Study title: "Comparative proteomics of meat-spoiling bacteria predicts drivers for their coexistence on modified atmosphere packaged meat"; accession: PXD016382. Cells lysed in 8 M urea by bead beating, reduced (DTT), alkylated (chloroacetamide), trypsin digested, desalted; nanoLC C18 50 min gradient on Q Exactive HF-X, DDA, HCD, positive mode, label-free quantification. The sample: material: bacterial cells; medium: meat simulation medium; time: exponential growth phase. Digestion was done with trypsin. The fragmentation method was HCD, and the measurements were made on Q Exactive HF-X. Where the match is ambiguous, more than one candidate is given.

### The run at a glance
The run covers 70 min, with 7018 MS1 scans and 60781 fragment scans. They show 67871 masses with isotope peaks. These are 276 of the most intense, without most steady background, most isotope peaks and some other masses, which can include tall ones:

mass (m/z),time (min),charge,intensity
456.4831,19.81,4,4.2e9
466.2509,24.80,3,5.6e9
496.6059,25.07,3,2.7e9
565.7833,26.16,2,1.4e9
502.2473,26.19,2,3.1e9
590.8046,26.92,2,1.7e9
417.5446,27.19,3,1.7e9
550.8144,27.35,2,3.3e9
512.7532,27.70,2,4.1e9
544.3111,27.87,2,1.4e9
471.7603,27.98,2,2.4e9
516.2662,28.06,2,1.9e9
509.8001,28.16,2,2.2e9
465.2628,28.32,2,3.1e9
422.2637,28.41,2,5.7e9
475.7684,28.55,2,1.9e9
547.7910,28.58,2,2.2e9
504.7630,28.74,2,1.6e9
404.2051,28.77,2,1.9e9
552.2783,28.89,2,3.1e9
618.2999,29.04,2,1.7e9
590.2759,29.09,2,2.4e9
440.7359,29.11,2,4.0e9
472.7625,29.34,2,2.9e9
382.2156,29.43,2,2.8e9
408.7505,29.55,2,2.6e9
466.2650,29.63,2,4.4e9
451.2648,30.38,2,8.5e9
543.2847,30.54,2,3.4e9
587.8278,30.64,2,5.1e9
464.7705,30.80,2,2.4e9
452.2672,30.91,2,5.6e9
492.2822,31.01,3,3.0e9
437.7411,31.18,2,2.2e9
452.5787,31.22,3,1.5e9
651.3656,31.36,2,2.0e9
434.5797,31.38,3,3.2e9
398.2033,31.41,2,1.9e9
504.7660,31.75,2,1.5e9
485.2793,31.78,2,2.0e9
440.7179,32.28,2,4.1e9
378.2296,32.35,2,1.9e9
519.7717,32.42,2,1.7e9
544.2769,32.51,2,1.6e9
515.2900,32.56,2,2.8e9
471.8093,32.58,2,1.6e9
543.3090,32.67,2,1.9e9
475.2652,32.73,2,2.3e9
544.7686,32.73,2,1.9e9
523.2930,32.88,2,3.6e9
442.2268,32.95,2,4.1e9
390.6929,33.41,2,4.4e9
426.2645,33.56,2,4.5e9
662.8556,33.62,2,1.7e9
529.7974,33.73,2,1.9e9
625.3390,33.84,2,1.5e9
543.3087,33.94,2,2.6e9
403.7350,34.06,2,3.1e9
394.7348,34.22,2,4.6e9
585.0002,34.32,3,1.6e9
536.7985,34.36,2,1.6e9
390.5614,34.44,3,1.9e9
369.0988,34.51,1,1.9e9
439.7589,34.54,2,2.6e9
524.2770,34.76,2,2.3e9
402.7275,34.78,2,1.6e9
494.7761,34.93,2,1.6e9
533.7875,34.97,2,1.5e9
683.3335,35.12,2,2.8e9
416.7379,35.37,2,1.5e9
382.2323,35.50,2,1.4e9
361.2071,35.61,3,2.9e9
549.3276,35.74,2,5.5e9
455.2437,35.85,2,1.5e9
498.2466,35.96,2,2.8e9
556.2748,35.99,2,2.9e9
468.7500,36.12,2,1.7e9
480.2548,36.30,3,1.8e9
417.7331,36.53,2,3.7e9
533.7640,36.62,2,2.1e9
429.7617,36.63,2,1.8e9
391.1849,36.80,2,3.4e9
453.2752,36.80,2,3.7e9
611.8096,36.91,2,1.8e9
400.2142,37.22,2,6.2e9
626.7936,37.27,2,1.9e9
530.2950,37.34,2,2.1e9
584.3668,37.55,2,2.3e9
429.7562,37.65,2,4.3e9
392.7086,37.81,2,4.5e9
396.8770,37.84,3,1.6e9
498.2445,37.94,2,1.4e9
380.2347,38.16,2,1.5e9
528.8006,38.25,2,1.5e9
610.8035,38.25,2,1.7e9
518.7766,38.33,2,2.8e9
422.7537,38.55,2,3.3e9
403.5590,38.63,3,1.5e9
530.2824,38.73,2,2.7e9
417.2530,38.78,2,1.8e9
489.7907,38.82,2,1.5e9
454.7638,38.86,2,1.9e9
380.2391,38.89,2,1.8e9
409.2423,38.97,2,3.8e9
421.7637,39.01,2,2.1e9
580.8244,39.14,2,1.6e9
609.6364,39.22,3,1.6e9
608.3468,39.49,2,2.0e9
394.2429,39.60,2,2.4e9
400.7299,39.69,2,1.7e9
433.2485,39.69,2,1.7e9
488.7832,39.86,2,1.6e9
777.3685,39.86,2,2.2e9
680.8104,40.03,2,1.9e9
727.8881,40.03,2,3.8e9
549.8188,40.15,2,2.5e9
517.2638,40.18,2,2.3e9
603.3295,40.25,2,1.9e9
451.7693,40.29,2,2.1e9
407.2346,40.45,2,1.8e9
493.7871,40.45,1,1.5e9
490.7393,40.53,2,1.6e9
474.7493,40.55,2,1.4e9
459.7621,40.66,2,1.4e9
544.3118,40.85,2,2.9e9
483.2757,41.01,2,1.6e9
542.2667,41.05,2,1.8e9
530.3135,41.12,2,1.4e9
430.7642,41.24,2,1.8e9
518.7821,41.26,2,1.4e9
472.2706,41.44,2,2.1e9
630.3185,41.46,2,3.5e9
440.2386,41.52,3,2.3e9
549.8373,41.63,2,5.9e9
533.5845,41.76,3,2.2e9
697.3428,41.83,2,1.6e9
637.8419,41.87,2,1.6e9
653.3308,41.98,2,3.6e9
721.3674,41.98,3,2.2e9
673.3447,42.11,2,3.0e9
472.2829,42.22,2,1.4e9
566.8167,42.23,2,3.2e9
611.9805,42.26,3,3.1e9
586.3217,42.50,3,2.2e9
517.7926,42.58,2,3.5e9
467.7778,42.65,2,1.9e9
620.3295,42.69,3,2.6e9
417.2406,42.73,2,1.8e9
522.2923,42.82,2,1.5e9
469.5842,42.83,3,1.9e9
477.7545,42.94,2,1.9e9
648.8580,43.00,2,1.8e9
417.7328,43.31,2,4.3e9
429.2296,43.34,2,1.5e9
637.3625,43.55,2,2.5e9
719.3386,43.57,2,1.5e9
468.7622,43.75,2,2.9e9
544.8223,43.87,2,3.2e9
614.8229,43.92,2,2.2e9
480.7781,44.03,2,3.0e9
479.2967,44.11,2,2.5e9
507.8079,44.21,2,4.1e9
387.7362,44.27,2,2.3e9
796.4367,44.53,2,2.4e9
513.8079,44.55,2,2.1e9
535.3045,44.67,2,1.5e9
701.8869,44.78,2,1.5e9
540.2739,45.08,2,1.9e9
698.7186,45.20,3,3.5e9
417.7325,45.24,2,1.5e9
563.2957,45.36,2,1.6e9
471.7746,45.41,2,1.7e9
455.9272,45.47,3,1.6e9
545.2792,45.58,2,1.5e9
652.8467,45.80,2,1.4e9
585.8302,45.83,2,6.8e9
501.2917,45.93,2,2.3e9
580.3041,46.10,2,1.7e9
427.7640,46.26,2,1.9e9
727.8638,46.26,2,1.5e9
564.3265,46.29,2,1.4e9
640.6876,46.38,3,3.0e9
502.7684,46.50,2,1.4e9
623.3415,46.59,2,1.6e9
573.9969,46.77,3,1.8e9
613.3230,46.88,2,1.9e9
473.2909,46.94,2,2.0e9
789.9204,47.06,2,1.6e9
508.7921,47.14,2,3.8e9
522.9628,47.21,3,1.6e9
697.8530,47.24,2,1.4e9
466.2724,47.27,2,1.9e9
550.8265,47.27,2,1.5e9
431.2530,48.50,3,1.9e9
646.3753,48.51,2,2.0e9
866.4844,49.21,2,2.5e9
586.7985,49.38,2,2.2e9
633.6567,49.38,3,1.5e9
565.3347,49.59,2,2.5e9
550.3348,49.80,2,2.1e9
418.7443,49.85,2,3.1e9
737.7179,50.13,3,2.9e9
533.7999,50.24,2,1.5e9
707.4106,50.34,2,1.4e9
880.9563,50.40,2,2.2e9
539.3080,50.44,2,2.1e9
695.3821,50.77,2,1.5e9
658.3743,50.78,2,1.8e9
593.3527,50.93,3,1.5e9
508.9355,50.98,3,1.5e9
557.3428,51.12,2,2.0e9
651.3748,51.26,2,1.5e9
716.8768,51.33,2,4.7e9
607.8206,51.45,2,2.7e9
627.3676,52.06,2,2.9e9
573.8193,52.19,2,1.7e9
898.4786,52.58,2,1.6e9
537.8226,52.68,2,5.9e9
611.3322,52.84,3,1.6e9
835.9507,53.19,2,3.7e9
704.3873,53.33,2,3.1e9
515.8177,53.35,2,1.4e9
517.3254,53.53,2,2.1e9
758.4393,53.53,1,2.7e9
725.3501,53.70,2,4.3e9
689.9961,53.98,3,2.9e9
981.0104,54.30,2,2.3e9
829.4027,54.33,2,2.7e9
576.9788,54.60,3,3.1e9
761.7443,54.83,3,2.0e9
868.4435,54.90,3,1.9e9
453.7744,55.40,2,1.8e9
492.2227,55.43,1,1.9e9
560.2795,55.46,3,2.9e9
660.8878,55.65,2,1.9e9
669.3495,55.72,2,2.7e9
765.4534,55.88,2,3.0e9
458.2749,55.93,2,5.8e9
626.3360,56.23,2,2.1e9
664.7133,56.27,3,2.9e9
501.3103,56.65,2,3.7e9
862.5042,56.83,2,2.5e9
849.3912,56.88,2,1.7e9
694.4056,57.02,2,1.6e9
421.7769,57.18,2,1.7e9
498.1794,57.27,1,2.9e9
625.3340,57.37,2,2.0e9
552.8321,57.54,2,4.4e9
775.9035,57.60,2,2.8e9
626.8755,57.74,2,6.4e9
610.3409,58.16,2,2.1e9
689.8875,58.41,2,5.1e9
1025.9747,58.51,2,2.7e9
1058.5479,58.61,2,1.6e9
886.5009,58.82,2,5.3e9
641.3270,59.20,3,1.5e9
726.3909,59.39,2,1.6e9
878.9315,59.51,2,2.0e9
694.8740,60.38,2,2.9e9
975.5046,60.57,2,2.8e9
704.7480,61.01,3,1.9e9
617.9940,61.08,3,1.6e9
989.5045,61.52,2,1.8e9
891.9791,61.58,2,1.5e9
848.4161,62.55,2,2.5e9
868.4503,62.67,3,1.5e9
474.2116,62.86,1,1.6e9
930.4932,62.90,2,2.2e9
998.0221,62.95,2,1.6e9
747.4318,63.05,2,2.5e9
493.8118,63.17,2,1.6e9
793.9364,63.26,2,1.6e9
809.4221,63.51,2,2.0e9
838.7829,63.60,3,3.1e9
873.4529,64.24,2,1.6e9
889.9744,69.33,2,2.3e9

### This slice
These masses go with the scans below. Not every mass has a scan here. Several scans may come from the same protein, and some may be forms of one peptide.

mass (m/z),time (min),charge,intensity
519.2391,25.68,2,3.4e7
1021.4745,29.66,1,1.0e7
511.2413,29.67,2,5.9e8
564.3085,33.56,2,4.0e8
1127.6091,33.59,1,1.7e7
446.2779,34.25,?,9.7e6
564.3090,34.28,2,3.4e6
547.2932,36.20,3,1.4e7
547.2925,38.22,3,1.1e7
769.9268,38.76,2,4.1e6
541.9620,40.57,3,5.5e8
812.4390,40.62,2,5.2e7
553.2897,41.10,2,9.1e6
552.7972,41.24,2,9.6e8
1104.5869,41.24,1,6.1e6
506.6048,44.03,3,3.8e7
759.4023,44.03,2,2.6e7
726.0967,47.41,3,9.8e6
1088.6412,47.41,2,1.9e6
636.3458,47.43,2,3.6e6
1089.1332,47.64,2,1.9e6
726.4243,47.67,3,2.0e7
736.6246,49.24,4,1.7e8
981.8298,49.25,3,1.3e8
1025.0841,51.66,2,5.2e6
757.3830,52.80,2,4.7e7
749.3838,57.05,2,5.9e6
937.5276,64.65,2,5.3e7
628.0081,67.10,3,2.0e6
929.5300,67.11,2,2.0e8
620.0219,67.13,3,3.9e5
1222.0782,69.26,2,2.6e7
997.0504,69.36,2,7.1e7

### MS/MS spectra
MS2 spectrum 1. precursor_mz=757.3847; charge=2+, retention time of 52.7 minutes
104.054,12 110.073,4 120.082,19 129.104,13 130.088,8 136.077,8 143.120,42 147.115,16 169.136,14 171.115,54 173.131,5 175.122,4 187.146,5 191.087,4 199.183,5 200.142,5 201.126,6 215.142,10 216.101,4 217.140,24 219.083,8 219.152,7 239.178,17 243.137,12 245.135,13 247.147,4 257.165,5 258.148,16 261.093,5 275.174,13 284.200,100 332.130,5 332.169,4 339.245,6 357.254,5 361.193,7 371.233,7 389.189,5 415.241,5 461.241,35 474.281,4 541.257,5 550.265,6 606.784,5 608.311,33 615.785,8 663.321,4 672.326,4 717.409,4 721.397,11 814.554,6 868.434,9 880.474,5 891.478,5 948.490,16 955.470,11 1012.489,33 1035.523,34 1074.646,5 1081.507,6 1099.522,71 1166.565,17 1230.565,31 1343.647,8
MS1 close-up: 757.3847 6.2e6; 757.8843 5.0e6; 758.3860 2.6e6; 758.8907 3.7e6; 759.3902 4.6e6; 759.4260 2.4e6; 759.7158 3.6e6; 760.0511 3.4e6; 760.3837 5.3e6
Ions assigned: 104.054 imm. M, 120.082 imm. F, 129.104 y1-H2O+, 130.088 y1-NH3+, 143.120 a2+, 147.115 y1+, 171.115 b2+, 191.087 int(MS-CO), 217.140 int(LM-CO), 219.083 int(MS), 245.135 int(LM), 257.165 y2-H2O+, 258.148 y2-NH3+, 275.174 y2+, 284.200 b3+, 332.169 int(LMS), 389.189 int(LMSG), 415.241 b4+, 461.241 y4+, 541.257 y10-H2O++, 550.265 y10++, 606.784 y11-H2O++, 608.311 y5+, 615.785 y11++, 663.321 y12-H2O++, 672.326 y12++, 721.397 y6+, 868.434 y7+, 948.490 y9-CH4SO+, 955.470 y8+, 1012.489 y9+, 1035.523 y10-CH4SO+, 1081.507 y10-H2O+, 1099.522 y10+, 1166.565 y11-CH4SO+, 1230.565 y11+, 1343.647 y12+
Call: GILMSGSM(+15.99)IFGEQK (prob. 99%)
Source protein: PTS system mannose-specific EIIAB component (KII88_09040, A0AB35G189)

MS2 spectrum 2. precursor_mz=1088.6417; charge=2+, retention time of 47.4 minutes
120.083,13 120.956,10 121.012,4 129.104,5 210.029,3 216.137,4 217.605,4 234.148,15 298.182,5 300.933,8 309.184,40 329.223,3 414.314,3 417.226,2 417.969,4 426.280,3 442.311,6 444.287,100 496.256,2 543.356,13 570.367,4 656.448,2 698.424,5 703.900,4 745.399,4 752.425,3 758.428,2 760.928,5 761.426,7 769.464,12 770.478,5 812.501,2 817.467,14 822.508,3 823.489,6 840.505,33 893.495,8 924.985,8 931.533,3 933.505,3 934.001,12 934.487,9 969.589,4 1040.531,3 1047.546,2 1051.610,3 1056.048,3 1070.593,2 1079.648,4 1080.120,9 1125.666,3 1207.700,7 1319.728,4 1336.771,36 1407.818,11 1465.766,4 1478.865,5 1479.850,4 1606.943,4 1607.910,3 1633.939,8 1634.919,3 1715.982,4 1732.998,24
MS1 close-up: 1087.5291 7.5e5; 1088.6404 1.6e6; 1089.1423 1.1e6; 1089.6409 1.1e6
Ions assigned: 129.104 y1-H2O+, 216.137 b2+, 234.148 y2+, 298.182 int(PIS), 329.223 b3+, 414.314 a4+, 426.280 y4-H2O+, 442.311 b4+, 444.287 y4+, 496.256 int(PNGVQ), 543.356 y5+, 570.367 b5+, 656.448 y6+, 698.424 b6+, 703.900 b14++, 760.928 b15++, 761.426 b15++ M+1, 769.464 b7+, 770.478 y7+, 817.467 b16++, 822.508 b8-H2O+, 823.489 b8-NH3+, 840.505 b8+, 969.589 y9+, 1051.610 b10+, 1079.648 p-H2O++, 1080.120 p-NH3++, 1125.666 y11+, 1207.700 b12+, 1319.728 y13-NH3+, 1336.771 y13+, 1407.818 y14+, 1478.865 y15+, 1633.939 b16+, 1715.982 b17-NH3+, 1732.998 b17+
Call: KSLIQQAAPNGVQANIVPISK (prob. 99%)
Source protein: PTS system mannose-specific EIIAB component (KII88_09040, A0AB35G189)

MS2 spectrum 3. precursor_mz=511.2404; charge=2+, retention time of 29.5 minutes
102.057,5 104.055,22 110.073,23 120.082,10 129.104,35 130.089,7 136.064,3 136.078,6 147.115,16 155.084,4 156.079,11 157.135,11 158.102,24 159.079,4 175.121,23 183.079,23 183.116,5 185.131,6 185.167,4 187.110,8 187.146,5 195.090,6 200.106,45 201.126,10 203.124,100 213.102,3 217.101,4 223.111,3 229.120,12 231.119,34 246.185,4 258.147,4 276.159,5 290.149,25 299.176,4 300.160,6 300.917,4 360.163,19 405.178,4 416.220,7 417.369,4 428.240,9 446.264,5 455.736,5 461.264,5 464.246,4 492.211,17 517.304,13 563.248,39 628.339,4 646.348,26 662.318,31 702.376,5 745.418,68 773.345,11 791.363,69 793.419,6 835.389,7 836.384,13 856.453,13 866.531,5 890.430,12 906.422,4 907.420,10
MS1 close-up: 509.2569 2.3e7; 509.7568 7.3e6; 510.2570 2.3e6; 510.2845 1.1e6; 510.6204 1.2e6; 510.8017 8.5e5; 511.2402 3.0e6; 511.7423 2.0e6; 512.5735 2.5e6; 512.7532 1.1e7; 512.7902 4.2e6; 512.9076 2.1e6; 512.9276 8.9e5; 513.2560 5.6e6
Ions assigned: 102.057 imm. E, 104.055 imm. M, 159.079 int(AS), 175.121 y1+, 201.126 int(VE-CO), 203.124 a2+, 229.120 int(VE), 231.119 b2+, 258.147 int(VAS), 290.149 y2+, 300.160 int(EVA), 360.163 b3+, 405.178 y3+, 492.211 y4+, 563.248 y5+, 662.318 y6+, 773.345 y7-H2O+, 791.363 y7+, 890.430 y8+
Call: MVEVASDDR (prob. 99%)
Source protein: PTS system mannose-specific EIIAB component (KII88_09040, A0AB35G189)

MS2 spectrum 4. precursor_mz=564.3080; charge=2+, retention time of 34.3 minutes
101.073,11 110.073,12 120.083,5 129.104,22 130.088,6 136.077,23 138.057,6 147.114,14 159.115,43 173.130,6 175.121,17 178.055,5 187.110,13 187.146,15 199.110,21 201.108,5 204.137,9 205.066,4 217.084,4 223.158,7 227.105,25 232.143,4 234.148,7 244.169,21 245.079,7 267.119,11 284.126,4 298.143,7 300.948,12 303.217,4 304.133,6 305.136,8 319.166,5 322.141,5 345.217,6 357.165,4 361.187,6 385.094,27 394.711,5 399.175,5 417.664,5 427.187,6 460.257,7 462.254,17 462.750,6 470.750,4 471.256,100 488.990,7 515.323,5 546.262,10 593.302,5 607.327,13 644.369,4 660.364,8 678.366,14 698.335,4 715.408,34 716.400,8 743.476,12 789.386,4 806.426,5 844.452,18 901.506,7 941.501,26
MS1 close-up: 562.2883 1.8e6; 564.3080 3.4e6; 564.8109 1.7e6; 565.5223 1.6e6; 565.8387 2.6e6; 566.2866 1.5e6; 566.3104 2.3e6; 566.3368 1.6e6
Ions assigned: 129.104 y1-H2O+, 130.088 y1-NH3+, 147.114 y1+, 159.115 a2+, 187.110 b2+, 199.110 int(TP), 227.105 int(PE), 244.169 y2+, 298.143 int(PEA), 345.217 y3+, 427.187 int(PEAE), 462.254 y9-H2O++, 471.256 y9++, 515.323 y5+, 644.369 y6+, 715.408 y7+, 844.452 y8+, 941.501 y9+
Call: SVPEAEVATPK (prob. 99%)
Source protein: PTS system mannose-specific EIIAB component (KII88_09040, A0AB35G189)

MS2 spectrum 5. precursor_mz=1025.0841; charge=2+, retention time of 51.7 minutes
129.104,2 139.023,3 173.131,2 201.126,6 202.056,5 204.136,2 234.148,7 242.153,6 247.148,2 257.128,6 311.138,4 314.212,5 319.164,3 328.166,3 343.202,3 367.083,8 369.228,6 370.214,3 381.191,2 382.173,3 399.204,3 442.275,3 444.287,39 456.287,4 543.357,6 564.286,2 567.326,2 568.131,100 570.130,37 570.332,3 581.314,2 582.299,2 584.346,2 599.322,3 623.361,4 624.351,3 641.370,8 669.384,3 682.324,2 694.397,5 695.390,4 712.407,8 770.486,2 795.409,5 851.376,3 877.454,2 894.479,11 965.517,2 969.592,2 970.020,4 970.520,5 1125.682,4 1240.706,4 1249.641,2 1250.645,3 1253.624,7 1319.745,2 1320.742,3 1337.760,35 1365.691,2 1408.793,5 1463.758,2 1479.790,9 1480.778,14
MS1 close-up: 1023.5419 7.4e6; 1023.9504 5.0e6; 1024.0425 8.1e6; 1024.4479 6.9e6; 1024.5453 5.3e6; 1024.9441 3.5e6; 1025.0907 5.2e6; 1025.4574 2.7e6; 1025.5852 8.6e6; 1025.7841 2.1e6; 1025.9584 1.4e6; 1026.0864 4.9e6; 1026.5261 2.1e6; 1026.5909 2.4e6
Compared with scan 2, this peptide measures about 127.12 Da lighter. Recurring here: scan 2's y2+, y4+, y5+, y7+, y9+ and y11+.
Ions assigned: 129.104 y1-H2O+, 173.131 a2+, 201.126 b2+, 234.148 y2+, 314.212 b3+, 328.166 int(QQA), 370.214 int(IQQ), 399.204 int(QQAA), 442.275 b4+, 444.287 y4+, 543.357 y5+, 570.332 b5+, 623.361 b6-H2O+, 641.370 b6+, 669.384 y13++, 694.397 b7-H2O+, 712.407 b7+, 770.486 y7+, 969.592 y9+, 1125.682 y11+, 1240.706 y12+, 1319.745 y13-H2O+, 1320.742 y13-NH3+, 1337.760 y13+, 1408.793 y14+
Call: SLIQQAAPN(+0.98)GVQANIVPISK (prob. 98%)
Source protein: PTS system mannose-specific EIIAB component (KII88_09040, A0AB35G189)

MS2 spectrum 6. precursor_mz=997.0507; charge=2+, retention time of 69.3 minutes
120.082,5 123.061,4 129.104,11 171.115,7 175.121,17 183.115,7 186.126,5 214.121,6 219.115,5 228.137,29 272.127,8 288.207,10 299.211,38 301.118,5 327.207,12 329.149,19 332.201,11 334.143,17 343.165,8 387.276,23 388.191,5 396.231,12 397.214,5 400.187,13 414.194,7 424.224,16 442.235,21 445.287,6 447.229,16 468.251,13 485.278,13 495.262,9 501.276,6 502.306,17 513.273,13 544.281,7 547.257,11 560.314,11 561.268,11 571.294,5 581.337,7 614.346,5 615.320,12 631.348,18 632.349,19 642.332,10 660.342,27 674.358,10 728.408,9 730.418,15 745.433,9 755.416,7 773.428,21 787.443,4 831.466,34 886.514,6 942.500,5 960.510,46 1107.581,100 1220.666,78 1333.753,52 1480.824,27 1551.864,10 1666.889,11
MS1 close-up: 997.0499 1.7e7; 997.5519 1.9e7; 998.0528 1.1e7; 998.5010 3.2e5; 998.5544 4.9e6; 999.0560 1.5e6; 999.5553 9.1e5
Ions assigned: 120.082 imm. F, 171.115 b2+, 175.121 y1+, 214.121 int(GGV), 219.115 int(AF), 228.137 b3+, 272.127 int(GVD), 288.207 y2+, 299.211 a4+, 327.207 b4+, 329.149 int(GGVD), 332.201 int(AFL), 334.143 int(DAF), 343.165 int(GVDA), 387.276 y3+, 424.224 b5-H2O+, 442.235 b5+, 445.287 int(AFLL), 447.229 int(DAFL), 485.278 y4-NH3+, 495.262 b6-H2O+, 502.306 y4+, 513.273 b6+, 631.348 y5+, 632.349 a7+, 642.332 b7-H2O+, 660.342 b7+, 730.418 y6+, 745.433 a8+, 755.416 b8-H2O+, 773.428 b8+, 831.466 y7+, 886.514 b9+, 942.500 y8-H2O+, 960.510 y8+, 1107.581 y9+, 1220.666 y10+, 1333.753 y11+, 1480.824 y12+, 1551.864 y13+, 1666.889 y14+
Call: LGGVDAFLLFETVEDVLR (prob. 99%)
Source protein: PTS system mannose-specific EIIAB component (KII88_09040, A0AB35G189)

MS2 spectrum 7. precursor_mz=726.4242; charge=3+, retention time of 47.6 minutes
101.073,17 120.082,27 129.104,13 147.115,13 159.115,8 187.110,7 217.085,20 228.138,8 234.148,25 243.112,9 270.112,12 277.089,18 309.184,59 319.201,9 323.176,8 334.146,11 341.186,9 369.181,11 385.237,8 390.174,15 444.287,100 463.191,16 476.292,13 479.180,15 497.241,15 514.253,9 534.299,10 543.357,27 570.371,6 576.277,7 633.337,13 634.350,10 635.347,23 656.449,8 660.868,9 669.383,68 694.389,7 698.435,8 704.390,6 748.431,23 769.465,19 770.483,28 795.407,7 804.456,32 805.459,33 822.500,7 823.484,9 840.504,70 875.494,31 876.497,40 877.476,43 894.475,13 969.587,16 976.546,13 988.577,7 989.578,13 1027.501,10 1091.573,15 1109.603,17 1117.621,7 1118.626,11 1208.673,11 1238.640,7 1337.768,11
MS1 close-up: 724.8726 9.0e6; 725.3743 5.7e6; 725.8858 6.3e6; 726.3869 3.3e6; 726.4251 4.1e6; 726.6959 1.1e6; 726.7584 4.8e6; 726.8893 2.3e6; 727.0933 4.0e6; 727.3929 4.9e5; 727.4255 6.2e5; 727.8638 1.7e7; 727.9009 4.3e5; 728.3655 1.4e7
Relative to scan 2, this peptide measures about 0.98 Da heavier. Recurring here: scan 2's b7+, b8+, y2+, y4+, y5+, y6+, y7+ and y9+. Shifted by that mass, divided by the ion's charge: scan 2's b12+ to 1208.673, b14++ to 704.390, y13+ to 1337.768.
Ions assigned: 101.073 imm. Q, 129.104 y1-H2O+, 147.115 y1+, 228.138 int(VQ), 234.148 y2+, 270.112 int(PN(+0.98)G), 369.181 int(PN(+0.98)GV), 385.237 b7++, 444.287 y4+, 476.292 y9-H2O++, 497.241 int(PN(+0.98)GVQ), 543.357 y5+, 570.371 b5+, 656.449 y6+, 660.868 y13-NH3++, 669.383 y13++, 698.435 b6+, 704.390 b14++, 769.465 b7+, 770.483 y7+, 804.456 y16++, 822.500 b8-H2O+, 823.484 b8-NH3+, 840.504 b8+, 969.587 y9+, 1109.603 b11+, 1208.673 b12+, 1337.768 y13+
Call: KSLIQQAAPN(+0.98)GVQANIVPISK (prob. 95%)
Source protein: PTS system mannose-specific EIIAB component (KII88_09040, A0AB35G189)

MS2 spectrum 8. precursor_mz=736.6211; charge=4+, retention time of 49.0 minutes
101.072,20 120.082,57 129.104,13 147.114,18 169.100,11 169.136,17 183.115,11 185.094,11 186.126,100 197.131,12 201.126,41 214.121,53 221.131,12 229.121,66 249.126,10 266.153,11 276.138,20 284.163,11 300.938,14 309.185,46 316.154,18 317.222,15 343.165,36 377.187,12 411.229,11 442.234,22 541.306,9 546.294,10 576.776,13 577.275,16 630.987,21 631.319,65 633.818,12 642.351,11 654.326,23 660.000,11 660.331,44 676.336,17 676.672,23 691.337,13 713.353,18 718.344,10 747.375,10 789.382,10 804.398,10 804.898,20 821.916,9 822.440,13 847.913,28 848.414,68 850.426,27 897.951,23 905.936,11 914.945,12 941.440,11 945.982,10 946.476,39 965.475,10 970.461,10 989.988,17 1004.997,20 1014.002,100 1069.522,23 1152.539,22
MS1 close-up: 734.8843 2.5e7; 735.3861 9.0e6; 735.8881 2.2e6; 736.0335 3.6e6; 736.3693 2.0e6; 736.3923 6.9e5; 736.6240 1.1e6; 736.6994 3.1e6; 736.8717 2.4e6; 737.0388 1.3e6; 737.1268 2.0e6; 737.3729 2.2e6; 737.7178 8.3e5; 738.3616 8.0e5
Ions assigned: 101.072 imm. Q, 120.082 imm. F, 129.104 y1-H2O+, 147.114 y1+, 186.126 a2+, 201.126 y2-NH3+, 214.121 b2+, 343.165 b3+, 377.187 int(TFQ), 442.234 b4+, 541.306 b5+, 642.351 b6+, 676.336 y18+++, 676.672 y18+++ M+1, 821.916 y14++, 822.440 y7+, 850.426 y15++, 905.936 y16-H2O++, 914.945 y16++, 965.475 y17++, 1004.997 y18-H2O++, 1014.002 y18++, 1069.522 y19-NH3++
Call: NVEVVTFQPTEGPDDLDKHYQEALAK (prob. 90%)
Source protein: PTS system mannose-specific EIIAB component (KII88_09040, A0AB35G189)

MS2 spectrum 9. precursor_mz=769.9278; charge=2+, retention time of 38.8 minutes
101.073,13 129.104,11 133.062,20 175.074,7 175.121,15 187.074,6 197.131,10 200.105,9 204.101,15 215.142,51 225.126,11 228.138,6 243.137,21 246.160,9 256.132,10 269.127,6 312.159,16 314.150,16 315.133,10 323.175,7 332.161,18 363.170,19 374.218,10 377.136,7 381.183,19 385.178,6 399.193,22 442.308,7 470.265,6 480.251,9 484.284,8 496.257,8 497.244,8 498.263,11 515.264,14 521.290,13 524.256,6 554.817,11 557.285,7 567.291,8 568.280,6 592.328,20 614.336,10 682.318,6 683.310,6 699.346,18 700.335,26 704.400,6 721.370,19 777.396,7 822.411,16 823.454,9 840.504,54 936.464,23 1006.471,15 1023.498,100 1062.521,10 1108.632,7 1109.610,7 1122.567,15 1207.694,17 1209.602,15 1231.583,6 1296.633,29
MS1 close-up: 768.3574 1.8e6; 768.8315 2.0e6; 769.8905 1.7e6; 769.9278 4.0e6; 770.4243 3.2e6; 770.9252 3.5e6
Against scan 2, this peptide measures about 637.43 Da lighter. Recurring here: scan 2's b4+, b8+ and b12+. Shifted by that mass: that scan's y9+ to 332.161 (y3+ here), y13+ to 699.346 (y7+ here).
Ions assigned: 101.073 imm. Q, 133.062 y1+, 187.074 y2-NH3+, 204.101 y2+, 269.127 int(PNG), 314.150 y3-H2O+, 315.133 y3-NH3+, 332.161 y3+, 442.308 b4+, 496.257 int(PNGVQ), 554.817 b11++, 682.318 y7-NH3+, 699.346 y7+, 840.504 b8+, 1108.632 b11+, 1207.694 b12+
Call: KSLIQQAAPNGVQAN (prob. 90%)
Source protein: PTS system mannose-specific EIIAB component (KII88_09040, A0AB35G189)

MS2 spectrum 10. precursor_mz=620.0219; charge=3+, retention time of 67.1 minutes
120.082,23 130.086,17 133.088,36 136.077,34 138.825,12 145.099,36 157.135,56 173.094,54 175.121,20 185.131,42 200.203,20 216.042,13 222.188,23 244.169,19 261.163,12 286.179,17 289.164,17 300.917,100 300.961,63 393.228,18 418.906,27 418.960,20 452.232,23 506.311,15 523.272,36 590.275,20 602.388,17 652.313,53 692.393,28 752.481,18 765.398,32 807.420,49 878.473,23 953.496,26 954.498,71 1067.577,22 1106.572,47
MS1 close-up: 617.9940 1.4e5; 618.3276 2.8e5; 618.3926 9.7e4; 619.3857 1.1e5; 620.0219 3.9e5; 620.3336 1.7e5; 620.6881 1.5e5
Ions assigned: 136.077 imm. Y, 157.135 a2+, 175.121 y1+, 185.131 b2+, 289.164 y3+, 452.232 y4+, 523.272 y5+, 652.313 y6+, 752.481 b8+, 765.398 y7+, 878.473 y8+, 1106.572 y10+
Call: AIVAGLNLPMLIEAYGGR (prob. 99%)
Source protein: PTS system mannose-specific EIIAB component (KII88_09040, A0AB35G189)

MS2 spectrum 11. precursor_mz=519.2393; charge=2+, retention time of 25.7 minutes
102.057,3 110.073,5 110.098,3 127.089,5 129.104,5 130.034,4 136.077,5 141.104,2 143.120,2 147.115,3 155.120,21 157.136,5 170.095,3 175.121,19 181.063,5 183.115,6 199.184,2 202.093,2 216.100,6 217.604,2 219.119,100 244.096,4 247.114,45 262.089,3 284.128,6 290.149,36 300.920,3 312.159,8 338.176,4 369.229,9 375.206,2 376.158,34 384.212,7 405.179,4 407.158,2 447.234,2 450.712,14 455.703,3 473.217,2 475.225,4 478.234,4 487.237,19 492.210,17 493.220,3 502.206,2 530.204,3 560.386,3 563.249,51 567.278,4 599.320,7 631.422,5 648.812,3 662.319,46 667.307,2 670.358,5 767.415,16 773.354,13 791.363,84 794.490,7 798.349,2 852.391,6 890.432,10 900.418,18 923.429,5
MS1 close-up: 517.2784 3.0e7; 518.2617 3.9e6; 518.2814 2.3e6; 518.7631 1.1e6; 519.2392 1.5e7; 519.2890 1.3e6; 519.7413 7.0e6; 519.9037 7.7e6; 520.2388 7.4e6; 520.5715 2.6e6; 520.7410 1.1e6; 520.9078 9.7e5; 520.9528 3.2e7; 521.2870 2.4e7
Compared with scan 3, the neutral mass is about 16.00 Da heavier. Recurring here: that scan's y1+, y2+, y3+, y4+, y5+, y6+, y7+ and y8+. Shifted by that mass: scan 3's b2+ to 247.114, b3+ to 376.158.
Ions assigned: 102.057 imm. E, 175.121 y1+, 183.115 b2-CH4SO+, 219.119 a2+, 247.114 b2+, 290.149 y2+, 312.159 b3-CH4SO+, 376.158 b3+, 405.179 y3+, 447.234 a4+, 475.225 b4+, 487.237 p-CH4SO++, 492.210 y4+, 563.249 y5+, 662.319 y6+, 773.354 y7-H2O+, 791.363 y7+, 890.432 y8+
Call: M(+15.99)VEVASDDR (prob. 99%)
Source protein: PTS system mannose-specific EIIAB component (KII88_09040, A0AB35G189)

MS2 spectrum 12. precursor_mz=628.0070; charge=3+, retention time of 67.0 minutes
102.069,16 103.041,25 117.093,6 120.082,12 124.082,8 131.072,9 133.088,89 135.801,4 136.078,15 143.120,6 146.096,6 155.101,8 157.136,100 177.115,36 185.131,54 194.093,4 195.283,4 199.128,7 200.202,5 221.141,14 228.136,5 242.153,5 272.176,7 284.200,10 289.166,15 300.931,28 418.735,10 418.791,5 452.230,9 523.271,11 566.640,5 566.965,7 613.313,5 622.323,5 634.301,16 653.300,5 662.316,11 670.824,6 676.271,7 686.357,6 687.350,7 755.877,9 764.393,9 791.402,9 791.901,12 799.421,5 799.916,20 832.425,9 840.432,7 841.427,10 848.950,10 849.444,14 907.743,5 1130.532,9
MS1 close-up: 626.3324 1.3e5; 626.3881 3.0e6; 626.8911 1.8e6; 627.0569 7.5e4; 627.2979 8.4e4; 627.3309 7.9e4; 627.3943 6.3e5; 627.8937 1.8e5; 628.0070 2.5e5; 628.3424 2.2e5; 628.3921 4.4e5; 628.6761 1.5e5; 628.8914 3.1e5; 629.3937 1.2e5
Ions assigned: 136.078 imm. Y, 157.136 a2+, 185.131 b2+, 228.136 int(LN), 242.153 int(AGL), 284.200 b3+, 289.166 y3+, 452.230 y4+, 523.271 y5+, 613.313 y11-H2O++, 670.824 y12-NH3++, 676.271 y6+, 755.877 y14-NH3++, 764.393 y14++, 791.402 y15-NH3++, 791.901 y15-NH3++ M+1, 799.916 y15++, 840.432 y16-H2O++, 849.444 y16++, 1130.532 y10+
Call: AIVAGLNLPMLIEAYGGR, carrying an aluminium ion in place of three protons (+23.958 Da) at an undetermined site (prob. 40%) or something unlisted (prob. 60%)
Source protein: PTS system mannose-specific EIIAB component (KII88_09040, A0AB35G189), if the peptide is right

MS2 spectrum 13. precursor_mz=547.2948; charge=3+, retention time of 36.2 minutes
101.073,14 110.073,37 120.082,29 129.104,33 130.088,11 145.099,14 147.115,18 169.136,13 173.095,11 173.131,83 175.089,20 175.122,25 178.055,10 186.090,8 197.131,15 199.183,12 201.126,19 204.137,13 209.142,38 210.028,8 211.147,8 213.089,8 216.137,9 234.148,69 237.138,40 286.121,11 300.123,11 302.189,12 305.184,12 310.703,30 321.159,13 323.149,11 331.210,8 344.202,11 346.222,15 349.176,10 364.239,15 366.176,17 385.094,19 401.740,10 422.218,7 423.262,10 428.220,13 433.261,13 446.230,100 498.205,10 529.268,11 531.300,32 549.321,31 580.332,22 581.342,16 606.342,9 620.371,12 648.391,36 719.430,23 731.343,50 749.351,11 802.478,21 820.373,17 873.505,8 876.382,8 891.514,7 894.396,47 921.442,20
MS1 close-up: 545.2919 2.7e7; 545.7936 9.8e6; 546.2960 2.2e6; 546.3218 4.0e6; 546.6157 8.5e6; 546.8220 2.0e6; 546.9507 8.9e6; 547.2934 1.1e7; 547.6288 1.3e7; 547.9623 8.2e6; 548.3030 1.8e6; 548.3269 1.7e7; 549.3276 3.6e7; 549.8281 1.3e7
Ions assigned: 101.073 imm. Q, 110.073 imm. H, 129.104 y1-H2O+, 130.088 y1-NH3+, 145.099 int(AT-CO), 147.115 y1+, 173.095 int(AT), 175.089 y3++, 186.090 int(GQ), 199.183 a2+, 213.089 int(PD), 216.137 y2-H2O+, 234.148 y2+, 300.123 int(PDS), 323.149 int(HGQ), 349.176 y3+, 364.239 b3+, 366.176 y6-H2O++, 401.740 b8-H2O++, 422.218 int(HGQV), 428.220 y4-H2O+, 446.230 y4+, 529.268 y5-H2O+, 549.321 b5+, 648.391 b6+, 719.430 b7+, 731.343 y6-H2O+, 749.351 y6+, 873.505 b9-H2O+, 891.514 b9+, 921.442 y8+
Call: LLHGQVATAW(+15.99)TPDSK (prob. 75%) or something unlisted (prob. 25%)
Source protein: PTS system mannose-specific EIIAB component (KII88_09040, A0AB35G189), if the peptide is right

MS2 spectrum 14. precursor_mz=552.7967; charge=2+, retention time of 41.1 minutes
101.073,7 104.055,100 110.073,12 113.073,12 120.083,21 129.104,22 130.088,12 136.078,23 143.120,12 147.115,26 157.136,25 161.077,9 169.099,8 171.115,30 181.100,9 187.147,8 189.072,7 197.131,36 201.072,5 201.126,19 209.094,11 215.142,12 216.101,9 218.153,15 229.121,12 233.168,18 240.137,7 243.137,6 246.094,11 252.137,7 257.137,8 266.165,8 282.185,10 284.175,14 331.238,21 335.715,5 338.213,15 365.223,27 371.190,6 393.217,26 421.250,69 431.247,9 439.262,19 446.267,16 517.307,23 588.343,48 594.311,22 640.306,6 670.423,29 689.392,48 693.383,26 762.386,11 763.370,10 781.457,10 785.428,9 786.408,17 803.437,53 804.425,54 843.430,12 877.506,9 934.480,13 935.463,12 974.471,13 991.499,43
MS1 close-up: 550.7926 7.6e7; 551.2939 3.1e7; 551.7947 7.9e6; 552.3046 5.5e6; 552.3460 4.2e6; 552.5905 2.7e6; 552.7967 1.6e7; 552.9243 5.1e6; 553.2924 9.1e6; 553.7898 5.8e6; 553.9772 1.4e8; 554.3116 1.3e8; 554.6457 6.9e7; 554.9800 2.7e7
Ions assigned: 104.055 imm. M, 129.104 y1-H2O+, 130.088 y1-NH3+, 143.120 a2+, 147.115 y1+, 161.077 int(GM-CO), 171.115 b2+, 189.072 int(GM), 201.126 y2-NH3+, 216.101 int(NT), 218.153 y2+, 229.121 int(DL), 246.094 int(MN), 331.238 y3+, 393.217 y8-H2O++, 446.267 y4+, 517.307 y5+, 588.343 y6+, 689.392 y7+, 785.428 y8-H2O+, 786.408 y8-NH3+, 803.437 y8+, 934.480 y9+, 974.471 y10-NH3+, 991.499 y10+
Call: LGMNTAADLAK (prob. 99%)
Source protein: PTS system mannose-specific EIIAB component (KII88_09040, A0AB35G189)

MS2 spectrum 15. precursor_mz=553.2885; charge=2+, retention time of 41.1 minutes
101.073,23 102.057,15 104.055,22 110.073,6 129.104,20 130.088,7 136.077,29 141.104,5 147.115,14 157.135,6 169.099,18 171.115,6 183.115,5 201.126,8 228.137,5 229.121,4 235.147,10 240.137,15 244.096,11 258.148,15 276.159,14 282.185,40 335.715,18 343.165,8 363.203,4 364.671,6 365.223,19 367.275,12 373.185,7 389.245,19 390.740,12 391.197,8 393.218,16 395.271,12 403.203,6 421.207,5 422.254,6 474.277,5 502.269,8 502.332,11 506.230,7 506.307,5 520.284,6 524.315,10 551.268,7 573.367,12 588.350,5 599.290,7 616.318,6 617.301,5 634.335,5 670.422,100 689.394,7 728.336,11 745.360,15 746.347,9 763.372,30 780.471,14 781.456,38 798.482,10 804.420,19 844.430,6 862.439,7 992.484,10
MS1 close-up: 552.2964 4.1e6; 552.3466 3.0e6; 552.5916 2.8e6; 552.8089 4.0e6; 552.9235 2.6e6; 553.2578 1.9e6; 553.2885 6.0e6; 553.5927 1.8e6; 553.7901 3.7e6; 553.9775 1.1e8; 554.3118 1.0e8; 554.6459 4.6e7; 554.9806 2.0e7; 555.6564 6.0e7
Compared with scan 14, this peptide measures about 0.98 Da heavier. Shared peaks include scan 14's b2+, y1+ and y7+. Moved by the same mass: that scan's y8+ to 804.420, y10+ to 992.484.
Ions assigned: 104.055 imm. M, 129.104 y1-H2O+, 130.088 y1-NH3+, 147.115 y1+, 171.115 b2+, 201.126 y2-NH3+, 689.394 y7+, 804.420 y8+, 992.484 y10+
Call: LGMN(+0.98)TAADLAK (prob. 90%)
Source protein: PTS system mannose-specific EIIAB component (KII88_09040, A0AB35G189)

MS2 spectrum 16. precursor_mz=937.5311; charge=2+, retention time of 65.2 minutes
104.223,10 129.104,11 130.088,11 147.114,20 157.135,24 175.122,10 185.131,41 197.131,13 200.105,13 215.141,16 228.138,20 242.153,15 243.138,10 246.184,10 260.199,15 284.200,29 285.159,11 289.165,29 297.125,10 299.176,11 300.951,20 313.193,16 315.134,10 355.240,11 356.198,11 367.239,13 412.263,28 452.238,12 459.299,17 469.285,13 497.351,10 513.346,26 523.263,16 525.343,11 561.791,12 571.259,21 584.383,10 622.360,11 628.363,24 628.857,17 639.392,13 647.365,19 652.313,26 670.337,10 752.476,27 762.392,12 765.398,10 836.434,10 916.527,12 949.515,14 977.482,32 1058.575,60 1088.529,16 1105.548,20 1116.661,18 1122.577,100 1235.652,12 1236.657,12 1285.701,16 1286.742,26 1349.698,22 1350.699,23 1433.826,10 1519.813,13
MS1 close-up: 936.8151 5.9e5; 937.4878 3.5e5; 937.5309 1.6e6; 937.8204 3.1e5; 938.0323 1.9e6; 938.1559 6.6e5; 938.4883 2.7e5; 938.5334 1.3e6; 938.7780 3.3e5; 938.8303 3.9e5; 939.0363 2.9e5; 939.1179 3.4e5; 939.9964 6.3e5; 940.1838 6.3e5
Relative to scan 10, the neutral mass is about 16.00 Da heavier. Shared peaks include that scan's b2+, b8+, y1+, y3+, y4+, y5+, y6+ and y7+. Shifted by that mass: that scan's y10+ to 1122.577.
Ions assigned: 157.135 a2+, 175.122 y1+, 185.131 b2+, 215.141 int(IE-CO), 228.138 int(LN), 242.153 int(AGL), 243.138 int(IE), 284.200 b3+, 285.159 int(GLN), 289.165 y3+, 355.240 b4+, 356.198 int(AGLN), 412.263 b5+, 452.238 y4+, 497.351 a6+, 523.263 y5+, 525.343 b6+, 561.791 y10++, 622.360 b7-NH3+, 639.392 b7+, 652.313 y6+, 752.476 b8+, 765.398 y7+, 1058.575 y10-CH4SO+, 1105.548 y10-NH3+, 1122.577 y10+, 1235.652 y11+, 1236.657 y11+ M+1, 1285.701 y12-CH4SO+, 1349.698 y12+, 1350.699 y12+ M+1, 1519.813 y14+
Call: AIVAGLNLPM(+15.99)LIEAYGGR (prob. 90%)
Source protein: PTS system mannose-specific EIIAB component (KII88_09040, A0AB35G189)

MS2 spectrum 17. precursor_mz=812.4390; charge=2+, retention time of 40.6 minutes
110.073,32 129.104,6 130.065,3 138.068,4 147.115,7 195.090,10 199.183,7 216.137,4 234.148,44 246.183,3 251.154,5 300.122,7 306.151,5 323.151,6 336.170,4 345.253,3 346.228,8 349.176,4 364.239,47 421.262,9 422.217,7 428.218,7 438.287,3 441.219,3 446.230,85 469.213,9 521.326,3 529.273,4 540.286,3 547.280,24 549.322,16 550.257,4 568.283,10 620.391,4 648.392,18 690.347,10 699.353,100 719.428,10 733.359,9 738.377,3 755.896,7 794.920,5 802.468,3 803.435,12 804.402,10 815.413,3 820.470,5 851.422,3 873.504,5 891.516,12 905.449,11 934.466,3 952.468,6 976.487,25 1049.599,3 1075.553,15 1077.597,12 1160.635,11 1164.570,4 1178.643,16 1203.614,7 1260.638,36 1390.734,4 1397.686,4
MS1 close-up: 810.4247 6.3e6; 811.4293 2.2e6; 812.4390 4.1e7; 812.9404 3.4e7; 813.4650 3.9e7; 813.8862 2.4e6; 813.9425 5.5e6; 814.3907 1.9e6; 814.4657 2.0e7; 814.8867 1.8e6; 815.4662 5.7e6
Ions assigned: 110.073 imm. H, 129.104 y1-H2O+, 147.115 y1+, 195.090 int(HG), 199.183 a2+, 216.137 y2-H2O+, 234.148 y2+, 251.154 int(LH), 300.122 int(PDS), 323.151 int(HGQ), 346.228 b3-H2O+, 349.176 y3+, 364.239 b3+, 421.262 b4+, 422.217 int(HGQV), 428.218 y4-H2O+, 446.230 y4+, 521.326 a5+, 529.273 y10-H2O++, 547.280 y5+, 549.322 b5+, 620.391 a6+, 648.392 b6+, 690.347 y13-H2O++, 699.353 y13++, 719.428 b7+, 733.359 y6+, 755.896 y14++, 802.468 b8-H2O+, 803.435 p-H2O++, 804.402 y7+, 820.470 b8+, 873.504 b9-H2O+, 891.516 b9+, 905.449 y8+, 976.487 y9+, 1049.599 a10+, 1075.553 y10+, 1077.597 b10+, 1160.635 b11-H2O+, 1178.643 b11+, 1203.614 y11+, 1260.638 y12+, 1390.734 b13+, 1397.686 y13+
Call: LLHGQVATAWTPDSK (prob. 99%)
Source protein: PTS system mannose-specific EIIAB component (KII88_09040, A0AB35G189)

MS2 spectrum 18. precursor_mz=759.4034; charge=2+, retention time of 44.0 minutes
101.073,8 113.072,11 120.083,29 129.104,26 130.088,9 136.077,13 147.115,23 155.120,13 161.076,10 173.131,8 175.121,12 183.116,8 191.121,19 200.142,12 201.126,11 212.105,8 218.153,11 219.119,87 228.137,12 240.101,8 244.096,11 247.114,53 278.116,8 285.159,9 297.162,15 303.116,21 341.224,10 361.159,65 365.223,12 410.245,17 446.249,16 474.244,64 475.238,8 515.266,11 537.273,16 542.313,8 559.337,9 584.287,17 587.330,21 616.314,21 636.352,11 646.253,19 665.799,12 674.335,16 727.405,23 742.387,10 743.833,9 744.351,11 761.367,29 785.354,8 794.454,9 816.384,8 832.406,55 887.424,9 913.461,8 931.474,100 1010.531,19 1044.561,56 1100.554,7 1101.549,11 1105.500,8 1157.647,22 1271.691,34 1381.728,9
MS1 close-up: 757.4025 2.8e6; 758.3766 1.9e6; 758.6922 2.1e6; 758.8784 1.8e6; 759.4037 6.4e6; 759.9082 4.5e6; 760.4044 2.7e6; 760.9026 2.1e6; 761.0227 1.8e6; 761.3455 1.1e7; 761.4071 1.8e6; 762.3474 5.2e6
Ions assigned: 120.083 imm. F, 129.104 y1-H2O+, 130.088 y1-NH3+, 147.115 y1+, 183.116 b2-CH4SO+, 200.142 y2-H2O+, 201.126 y2-NH3+, 218.153 y2+, 219.119 a2+, 228.137 int(NL), 247.114 b2+, 297.162 b3-CH4SO+, 341.224 int(NLI), 361.159 b3+, 365.223 y3+, 410.245 b4-CH4SO+, 446.249 a4+, 474.244 b4+, 537.273 y5+, 559.337 a5+, 587.330 b5+, 636.352 y12++, 674.335 y6+, 727.405 p-CH4SO++, 761.367 y7+, 832.406 y8+, 913.461 y9-H2O+, 931.474 y9+, 1044.561 y10+, 1157.647 y11+, 1271.691 y12+
Call: M(+15.99)VNLIVASHGDFAK (prob. 99%)
Source protein: PTS system mannose-specific EIIAB component (KII88_09040, A0AB35G189)

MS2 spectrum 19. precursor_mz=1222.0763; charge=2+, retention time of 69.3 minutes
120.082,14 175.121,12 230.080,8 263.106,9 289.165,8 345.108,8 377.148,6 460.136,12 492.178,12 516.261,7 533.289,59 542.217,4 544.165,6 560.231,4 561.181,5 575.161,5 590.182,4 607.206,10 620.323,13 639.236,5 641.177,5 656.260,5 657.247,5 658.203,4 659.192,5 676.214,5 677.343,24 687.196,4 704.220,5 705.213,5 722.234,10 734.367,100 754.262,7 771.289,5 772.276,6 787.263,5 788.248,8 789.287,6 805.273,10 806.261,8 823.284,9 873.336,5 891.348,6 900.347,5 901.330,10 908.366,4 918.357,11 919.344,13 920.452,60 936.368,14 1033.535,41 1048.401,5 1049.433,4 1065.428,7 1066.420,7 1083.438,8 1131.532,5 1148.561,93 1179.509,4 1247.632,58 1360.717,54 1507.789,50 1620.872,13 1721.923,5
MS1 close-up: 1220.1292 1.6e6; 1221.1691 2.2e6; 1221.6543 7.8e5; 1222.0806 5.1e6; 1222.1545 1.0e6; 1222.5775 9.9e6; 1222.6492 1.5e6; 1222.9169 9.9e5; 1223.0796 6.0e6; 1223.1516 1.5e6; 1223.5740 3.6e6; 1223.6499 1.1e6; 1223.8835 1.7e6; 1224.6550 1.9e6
Ions assigned: 120.082 imm. F, 175.121 y1+, 230.080 int(DN), 263.106 b2+, 289.165 y2+, 345.108 int(DND), 377.148 b3+, 460.136 int(DNDD), 492.178 b4+, 516.261 y4-NH3+, 533.289 y4+, 590.182 b5-NH3+, 607.206 b5+, 620.323 y5+, 677.343 y6+, 704.220 b6-H2O+, 705.213 b6-NH3+, 722.234 b6+, 734.367 y7+, 805.273 b7-H2O+, 806.261 b7-NH3+, 823.284 b7+, 918.357 b8-H2O+, 919.344 b8-NH3+, 920.452 y8+, 936.368 b8+, 1033.535 y9+, 1065.428 b9-H2O+, 1066.420 b9-NH3+, 1083.438 b9+, 1131.532 y10-NH3+, 1148.561 y10+, 1247.632 y11+, 1360.717 y12+, 1507.789 y13+, 1620.872 y14+, 1721.923 y15+
Call: FDNDDDTLFLVDLWGGSPFNR (prob. 99%)
Source protein: PTS system mannose-specific EIIAB component (KII88_09040, A0AB35G189)

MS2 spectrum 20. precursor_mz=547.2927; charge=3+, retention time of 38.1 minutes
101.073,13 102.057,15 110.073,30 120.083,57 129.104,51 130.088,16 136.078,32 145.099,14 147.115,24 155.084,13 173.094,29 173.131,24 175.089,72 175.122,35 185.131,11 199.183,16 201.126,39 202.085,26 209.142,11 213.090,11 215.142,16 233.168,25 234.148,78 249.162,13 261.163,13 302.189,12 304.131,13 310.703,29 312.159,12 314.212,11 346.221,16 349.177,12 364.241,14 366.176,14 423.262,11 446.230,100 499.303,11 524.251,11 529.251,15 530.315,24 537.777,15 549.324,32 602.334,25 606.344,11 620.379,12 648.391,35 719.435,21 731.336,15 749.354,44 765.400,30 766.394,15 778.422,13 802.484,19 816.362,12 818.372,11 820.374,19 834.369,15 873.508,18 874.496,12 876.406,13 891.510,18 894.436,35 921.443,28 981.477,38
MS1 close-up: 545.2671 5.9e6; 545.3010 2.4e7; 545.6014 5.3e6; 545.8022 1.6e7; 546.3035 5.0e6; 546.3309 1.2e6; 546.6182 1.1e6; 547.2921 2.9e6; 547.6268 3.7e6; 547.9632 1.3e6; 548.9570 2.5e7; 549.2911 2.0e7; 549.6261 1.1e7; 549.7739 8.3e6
Relative to scan 17, this peptide measures about 15.99 Da heavier. Shared peaks include scan 17's b5+, b6+, b7+, b9+, y1+, y2+, y3+ and y4+. Moved by the same mass: scan 17's y6+ to 749.354, y8+ to 921.443.
Ions assigned: 101.073 imm. Q, 110.073 imm. H, 129.104 y1-H2O+, 130.088 y1-NH3+, 145.099 int(AT-CO), 147.115 y1+, 155.084 int(AT-H2O), 173.094 int(AT), 175.089 y3++, 199.183 a2+, 213.090 int(PD), 234.148 y2+, 304.131 int(W(+15.99)T), 349.177 y3+, 364.241 b3+, 366.176 y6-H2O++, 446.230 y4+, 549.324 b5+, 648.391 b6+, 719.435 b7+, 731.336 y6-H2O+, 749.354 y6+, 873.508 b9-H2O+, 874.496 b9-NH3+, 891.510 b9+, 921.443 y8+
Call: LLHGQVATAW(+15.99)TPDSK (prob. 75%) or something unlisted (prob. 25%)
Source protein: PTS system mannose-specific EIIAB component (KII88_09040, A0AB35G189), if the peptide is right

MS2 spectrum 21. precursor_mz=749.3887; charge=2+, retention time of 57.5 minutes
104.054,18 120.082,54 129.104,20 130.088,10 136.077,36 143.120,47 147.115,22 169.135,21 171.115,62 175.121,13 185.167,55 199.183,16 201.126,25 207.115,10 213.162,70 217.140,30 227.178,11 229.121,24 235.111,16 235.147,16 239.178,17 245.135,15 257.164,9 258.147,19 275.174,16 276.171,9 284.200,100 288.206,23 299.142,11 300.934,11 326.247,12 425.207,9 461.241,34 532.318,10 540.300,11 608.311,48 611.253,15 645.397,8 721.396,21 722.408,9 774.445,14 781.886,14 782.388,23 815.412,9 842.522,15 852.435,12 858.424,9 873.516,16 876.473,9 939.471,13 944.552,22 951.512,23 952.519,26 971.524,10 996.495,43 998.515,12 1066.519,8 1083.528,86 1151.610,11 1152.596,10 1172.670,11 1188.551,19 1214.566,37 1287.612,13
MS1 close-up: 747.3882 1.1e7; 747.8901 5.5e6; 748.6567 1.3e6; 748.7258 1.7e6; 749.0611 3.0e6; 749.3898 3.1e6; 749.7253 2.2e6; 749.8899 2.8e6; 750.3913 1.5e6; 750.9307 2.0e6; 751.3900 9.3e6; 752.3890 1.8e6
Against scan 1, this peptide measures about 15.99 Da lighter. Recurring here: scan 1's b2+, b3+, y1+, y2+, y4+, y5+ and y6+. Shifted by that mass: that scan's y7+ to 852.435, y8+ to 939.471, y9+ to 996.495, y10+ to 1083.528, y11+ to 1214.566.
Ions assigned: 104.054 imm. M, 120.082 imm. F, 129.104 y1-H2O+, 130.088 y1-NH3+, 143.120 a2+, 147.115 y1+, 171.115 b2+, 199.183 int(IL-CO), 217.140 int(LM-CO), 227.178 int(IL), 245.135 int(LM), 257.164 y2-H2O+, 258.147 y2-NH3+, 275.174 y2+, 284.200 b3+, 461.241 y4+, 608.311 y5+, 721.396 y6+, 852.435 y7+, 939.471 y8+, 996.495 y9+, 1083.528 y10+, 1214.566 y11+
Call: GILMSGSMIFGEQK (prob. 99%)
Source protein: PTS system mannose-specific EIIAB component (KII88_09040, A0AB35G189)

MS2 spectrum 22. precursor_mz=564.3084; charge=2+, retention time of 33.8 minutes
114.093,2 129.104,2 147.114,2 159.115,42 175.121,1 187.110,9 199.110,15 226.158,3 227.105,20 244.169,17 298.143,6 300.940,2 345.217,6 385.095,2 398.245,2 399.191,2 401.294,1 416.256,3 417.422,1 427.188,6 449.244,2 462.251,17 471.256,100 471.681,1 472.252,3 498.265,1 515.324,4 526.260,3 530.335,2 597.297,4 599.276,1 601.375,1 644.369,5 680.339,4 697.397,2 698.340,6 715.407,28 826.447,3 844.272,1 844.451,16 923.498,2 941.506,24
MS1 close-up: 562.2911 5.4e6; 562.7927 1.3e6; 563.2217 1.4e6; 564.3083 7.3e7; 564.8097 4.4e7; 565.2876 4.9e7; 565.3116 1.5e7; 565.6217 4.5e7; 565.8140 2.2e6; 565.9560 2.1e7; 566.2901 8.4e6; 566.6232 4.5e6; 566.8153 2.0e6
The same precursor as scan 4 and at about the same time. The peaks in common include scan 4's y2+, y3+, y5+, y6+, y7+, y8+, y9+ and y9++.
Ions assigned: 129.104 y1-H2O+, 147.114 y1+, 159.115 a2+, 187.110 b2+, 199.110 int(TP), 226.158 y2-H2O+, 227.105 int(PE), 244.169 y2+, 298.143 int(PEA), 345.217 y3+, 398.245 y4-H2O+, 416.256 y4+, 427.188 int(PEAE), 462.251 y9-H2O++, 471.256 y9++, 515.324 y5+, 526.260 int(PEAEV), 597.297 int(PEAEVA), 644.369 y6+, 697.397 y7-H2O+, 715.407 y7+, 826.447 y8-H2O+, 844.451 y8+, 923.498 y9-H2O+, 941.506 y9+
Call: SVPEAEVATPK (prob. 99%)
Source protein: PTS system mannose-specific EIIAB component (KII88_09040, A0AB35G189)

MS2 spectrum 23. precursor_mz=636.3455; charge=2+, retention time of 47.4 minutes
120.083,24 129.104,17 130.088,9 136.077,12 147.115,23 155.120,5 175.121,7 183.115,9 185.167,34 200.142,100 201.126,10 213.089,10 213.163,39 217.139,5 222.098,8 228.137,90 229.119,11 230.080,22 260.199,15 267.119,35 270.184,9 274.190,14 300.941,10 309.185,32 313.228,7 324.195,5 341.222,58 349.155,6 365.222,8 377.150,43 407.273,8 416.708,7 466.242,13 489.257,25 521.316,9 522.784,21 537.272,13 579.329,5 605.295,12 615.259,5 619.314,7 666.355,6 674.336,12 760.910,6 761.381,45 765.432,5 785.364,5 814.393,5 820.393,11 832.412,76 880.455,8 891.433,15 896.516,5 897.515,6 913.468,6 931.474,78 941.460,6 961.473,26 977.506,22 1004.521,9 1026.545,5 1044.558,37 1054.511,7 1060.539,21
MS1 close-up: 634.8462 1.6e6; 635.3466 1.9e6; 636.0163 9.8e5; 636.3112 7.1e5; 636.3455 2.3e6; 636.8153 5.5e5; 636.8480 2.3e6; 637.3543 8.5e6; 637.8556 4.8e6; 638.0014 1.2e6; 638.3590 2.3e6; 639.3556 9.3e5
Against scan 18, the neutral mass is about 246.12 Da lighter. Shared peaks include that scan's y1+, y3+, y5+, y6+, y8+, y9+ and y10+. Shifted by that mass: that scan's b5+ to 341.222 (b3+ here).
Ions assigned: 120.083 imm. F, 129.104 y1-H2O+, 130.088 y1-NH3+, 147.115 y1+, 185.167 int(IV-CO), 200.142 a2+, 201.126 y2-NH3+, 213.163 int(IV), 228.137 b2+, 313.228 a3+, 324.195 b3-NH3+, 341.222 b3+, 365.222 y3+, 416.708 y8++, 466.242 y9++, 522.784 y10++, 537.272 y5+, 579.329 y11++, 674.336 y6+, 814.393 y8-H2O+, 832.412 y8+, 913.468 y9-H2O+, 931.474 y9+, 1026.545 y10-H2O+, 1044.558 y10+
Call: NLIVASHGDFAK (prob. 99%)
Source protein: PTS system mannose-specific EIIAB component (KII88_09040, A0AB35G189)

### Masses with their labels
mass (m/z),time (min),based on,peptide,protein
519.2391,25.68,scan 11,M(+15.99)VEVASDDR,PTS system mannose-specific EIIAB component (A0AB35G189)
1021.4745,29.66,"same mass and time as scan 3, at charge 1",MVEVASDDR,PTS system mannose-specific EIIAB component (A0AB35G189)
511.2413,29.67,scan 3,MVEVASDDR,PTS system mannose-specific EIIAB component (A0AB35G189)
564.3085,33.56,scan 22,SVPEAEVATPK,PTS system mannose-specific EIIAB component (A0AB35G189)
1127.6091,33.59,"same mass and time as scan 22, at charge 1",SVPEAEVATPK,PTS system mannose-specific EIIAB component (A0AB35G189)
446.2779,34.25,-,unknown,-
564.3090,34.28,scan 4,SVPEAEVATPK,PTS system mannose-specific EIIAB component (A0AB35G189)
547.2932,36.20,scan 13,LLHGQVATAW(+15.99)TPDSK (uncertain),"PTS system mannose-specific EIIAB component (A0AB35G189), if the peptide is right"
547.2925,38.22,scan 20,LLHGQVATAW(+15.99)TPDSK (uncertain),"PTS system mannose-specific EIIAB component (A0AB35G189), if the peptide is right"
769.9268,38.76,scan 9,KSLIQQAAPNGVQAN,PTS system mannose-specific EIIAB component (A0AB35G189)
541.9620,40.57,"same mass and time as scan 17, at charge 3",LLHGQVATAWTPDSK,PTS system mannose-specific EIIAB component (A0AB35G189)
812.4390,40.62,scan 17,LLHGQVATAWTPDSK,PTS system mannose-specific EIIAB component (A0AB35G189)
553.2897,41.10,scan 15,LGMN(+0.98)TAADLAK,PTS system mannose-specific EIIAB component (A0AB35G189)
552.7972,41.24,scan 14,LGMNTAADLAK,PTS system mannose-specific EIIAB component (A0AB35G189)
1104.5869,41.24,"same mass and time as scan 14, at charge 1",LGMNTAADLAK,PTS system mannose-specific EIIAB component (A0AB35G189)
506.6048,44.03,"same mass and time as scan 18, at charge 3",M(+15.99)VNLIVASHGDFAK,PTS system mannose-specific EIIAB component (A0AB35G189)
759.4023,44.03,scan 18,M(+15.99)VNLIVASHGDFAK,PTS system mannose-specific EIIAB component (A0AB35G189)
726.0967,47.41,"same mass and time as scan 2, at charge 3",KSLIQQAAPNGVQANIVPISK,PTS system mannose-specific EIIAB component (A0AB35G189)
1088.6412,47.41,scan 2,KSLIQQAAPNGVQANIVPISK,PTS system mannose-specific EIIAB component (A0AB35G189)
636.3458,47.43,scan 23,NLIVASHGDFAK,PTS system mannose-specific EIIAB component (A0AB35G189)
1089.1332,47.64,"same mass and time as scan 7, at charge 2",KSLIQQAAPN(+0.98)GVQANIVPISK,PTS system mannose-specific EIIAB component (A0AB35G189)
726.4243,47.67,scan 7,KSLIQQAAPN(+0.98)GVQANIVPISK,PTS system mannose-specific EIIAB component (A0AB35G189)
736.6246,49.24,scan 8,NVEVVTFQPTEGPDDLDKHYQEALAK,PTS system mannose-specific EIIAB component (A0AB35G189)
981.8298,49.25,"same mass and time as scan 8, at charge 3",NVEVVTFQPTEGPDDLDKHYQEALAK,PTS system mannose-specific EIIAB component (A0AB35G189)
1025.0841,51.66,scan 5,SLIQQAAPN(+0.98)GVQANIVPISK,PTS system mannose-specific EIIAB component (A0AB35G189)
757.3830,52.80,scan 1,GILMSGSM(+15.99)IFGEQK,PTS system mannose-specific EIIAB component (A0AB35G189)
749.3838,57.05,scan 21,GILMSGSMIFGEQK,PTS system mannose-specific EIIAB component (A0AB35G189)
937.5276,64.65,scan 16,AIVAGLNLPM(+15.99)LIEAYGGR,PTS system mannose-specific EIIAB component (A0AB35G189)
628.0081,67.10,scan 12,AIVAGLNLPMLIEAYGGR with an aluminium ion in place of three protons (+23.958 Da) (unlocalised) (only a guess),"PTS system mannose-specific EIIAB component (A0AB35G189), if the peptide is right"
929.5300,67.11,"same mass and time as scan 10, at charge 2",AIVAGLNLPMLIEAYGGR,PTS system mannose-specific EIIAB component (A0AB35G189)
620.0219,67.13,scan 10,AIVAGLNLPMLIEAYGGR,PTS system mannose-specific EIIAB component (A0AB35G189)
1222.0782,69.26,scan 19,FDNDDDTLFLVDLWGGSPFNR,PTS system mannose-specific EIIAB component (A0AB35G189)
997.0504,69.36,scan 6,LGGVDAFLLFETVEDVLR,PTS system mannose-specific EIIAB component (A0AB35G189)

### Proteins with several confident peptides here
- Scans 1, 2, 3, 4, 5, 6, 7, 8, 9, 10, 11, 14, 15, 16, 17, 18, 19, 21, 22 and 23: 14 peptides of PTS system mannose-specific EIIAB component (KII88_09040, A0AB35G189). These scans cover residues 1-75, 88-116, 128-138, 165-179 and 197-244 of its 316 residues. Scans 12, 13 and 20 may belong here too.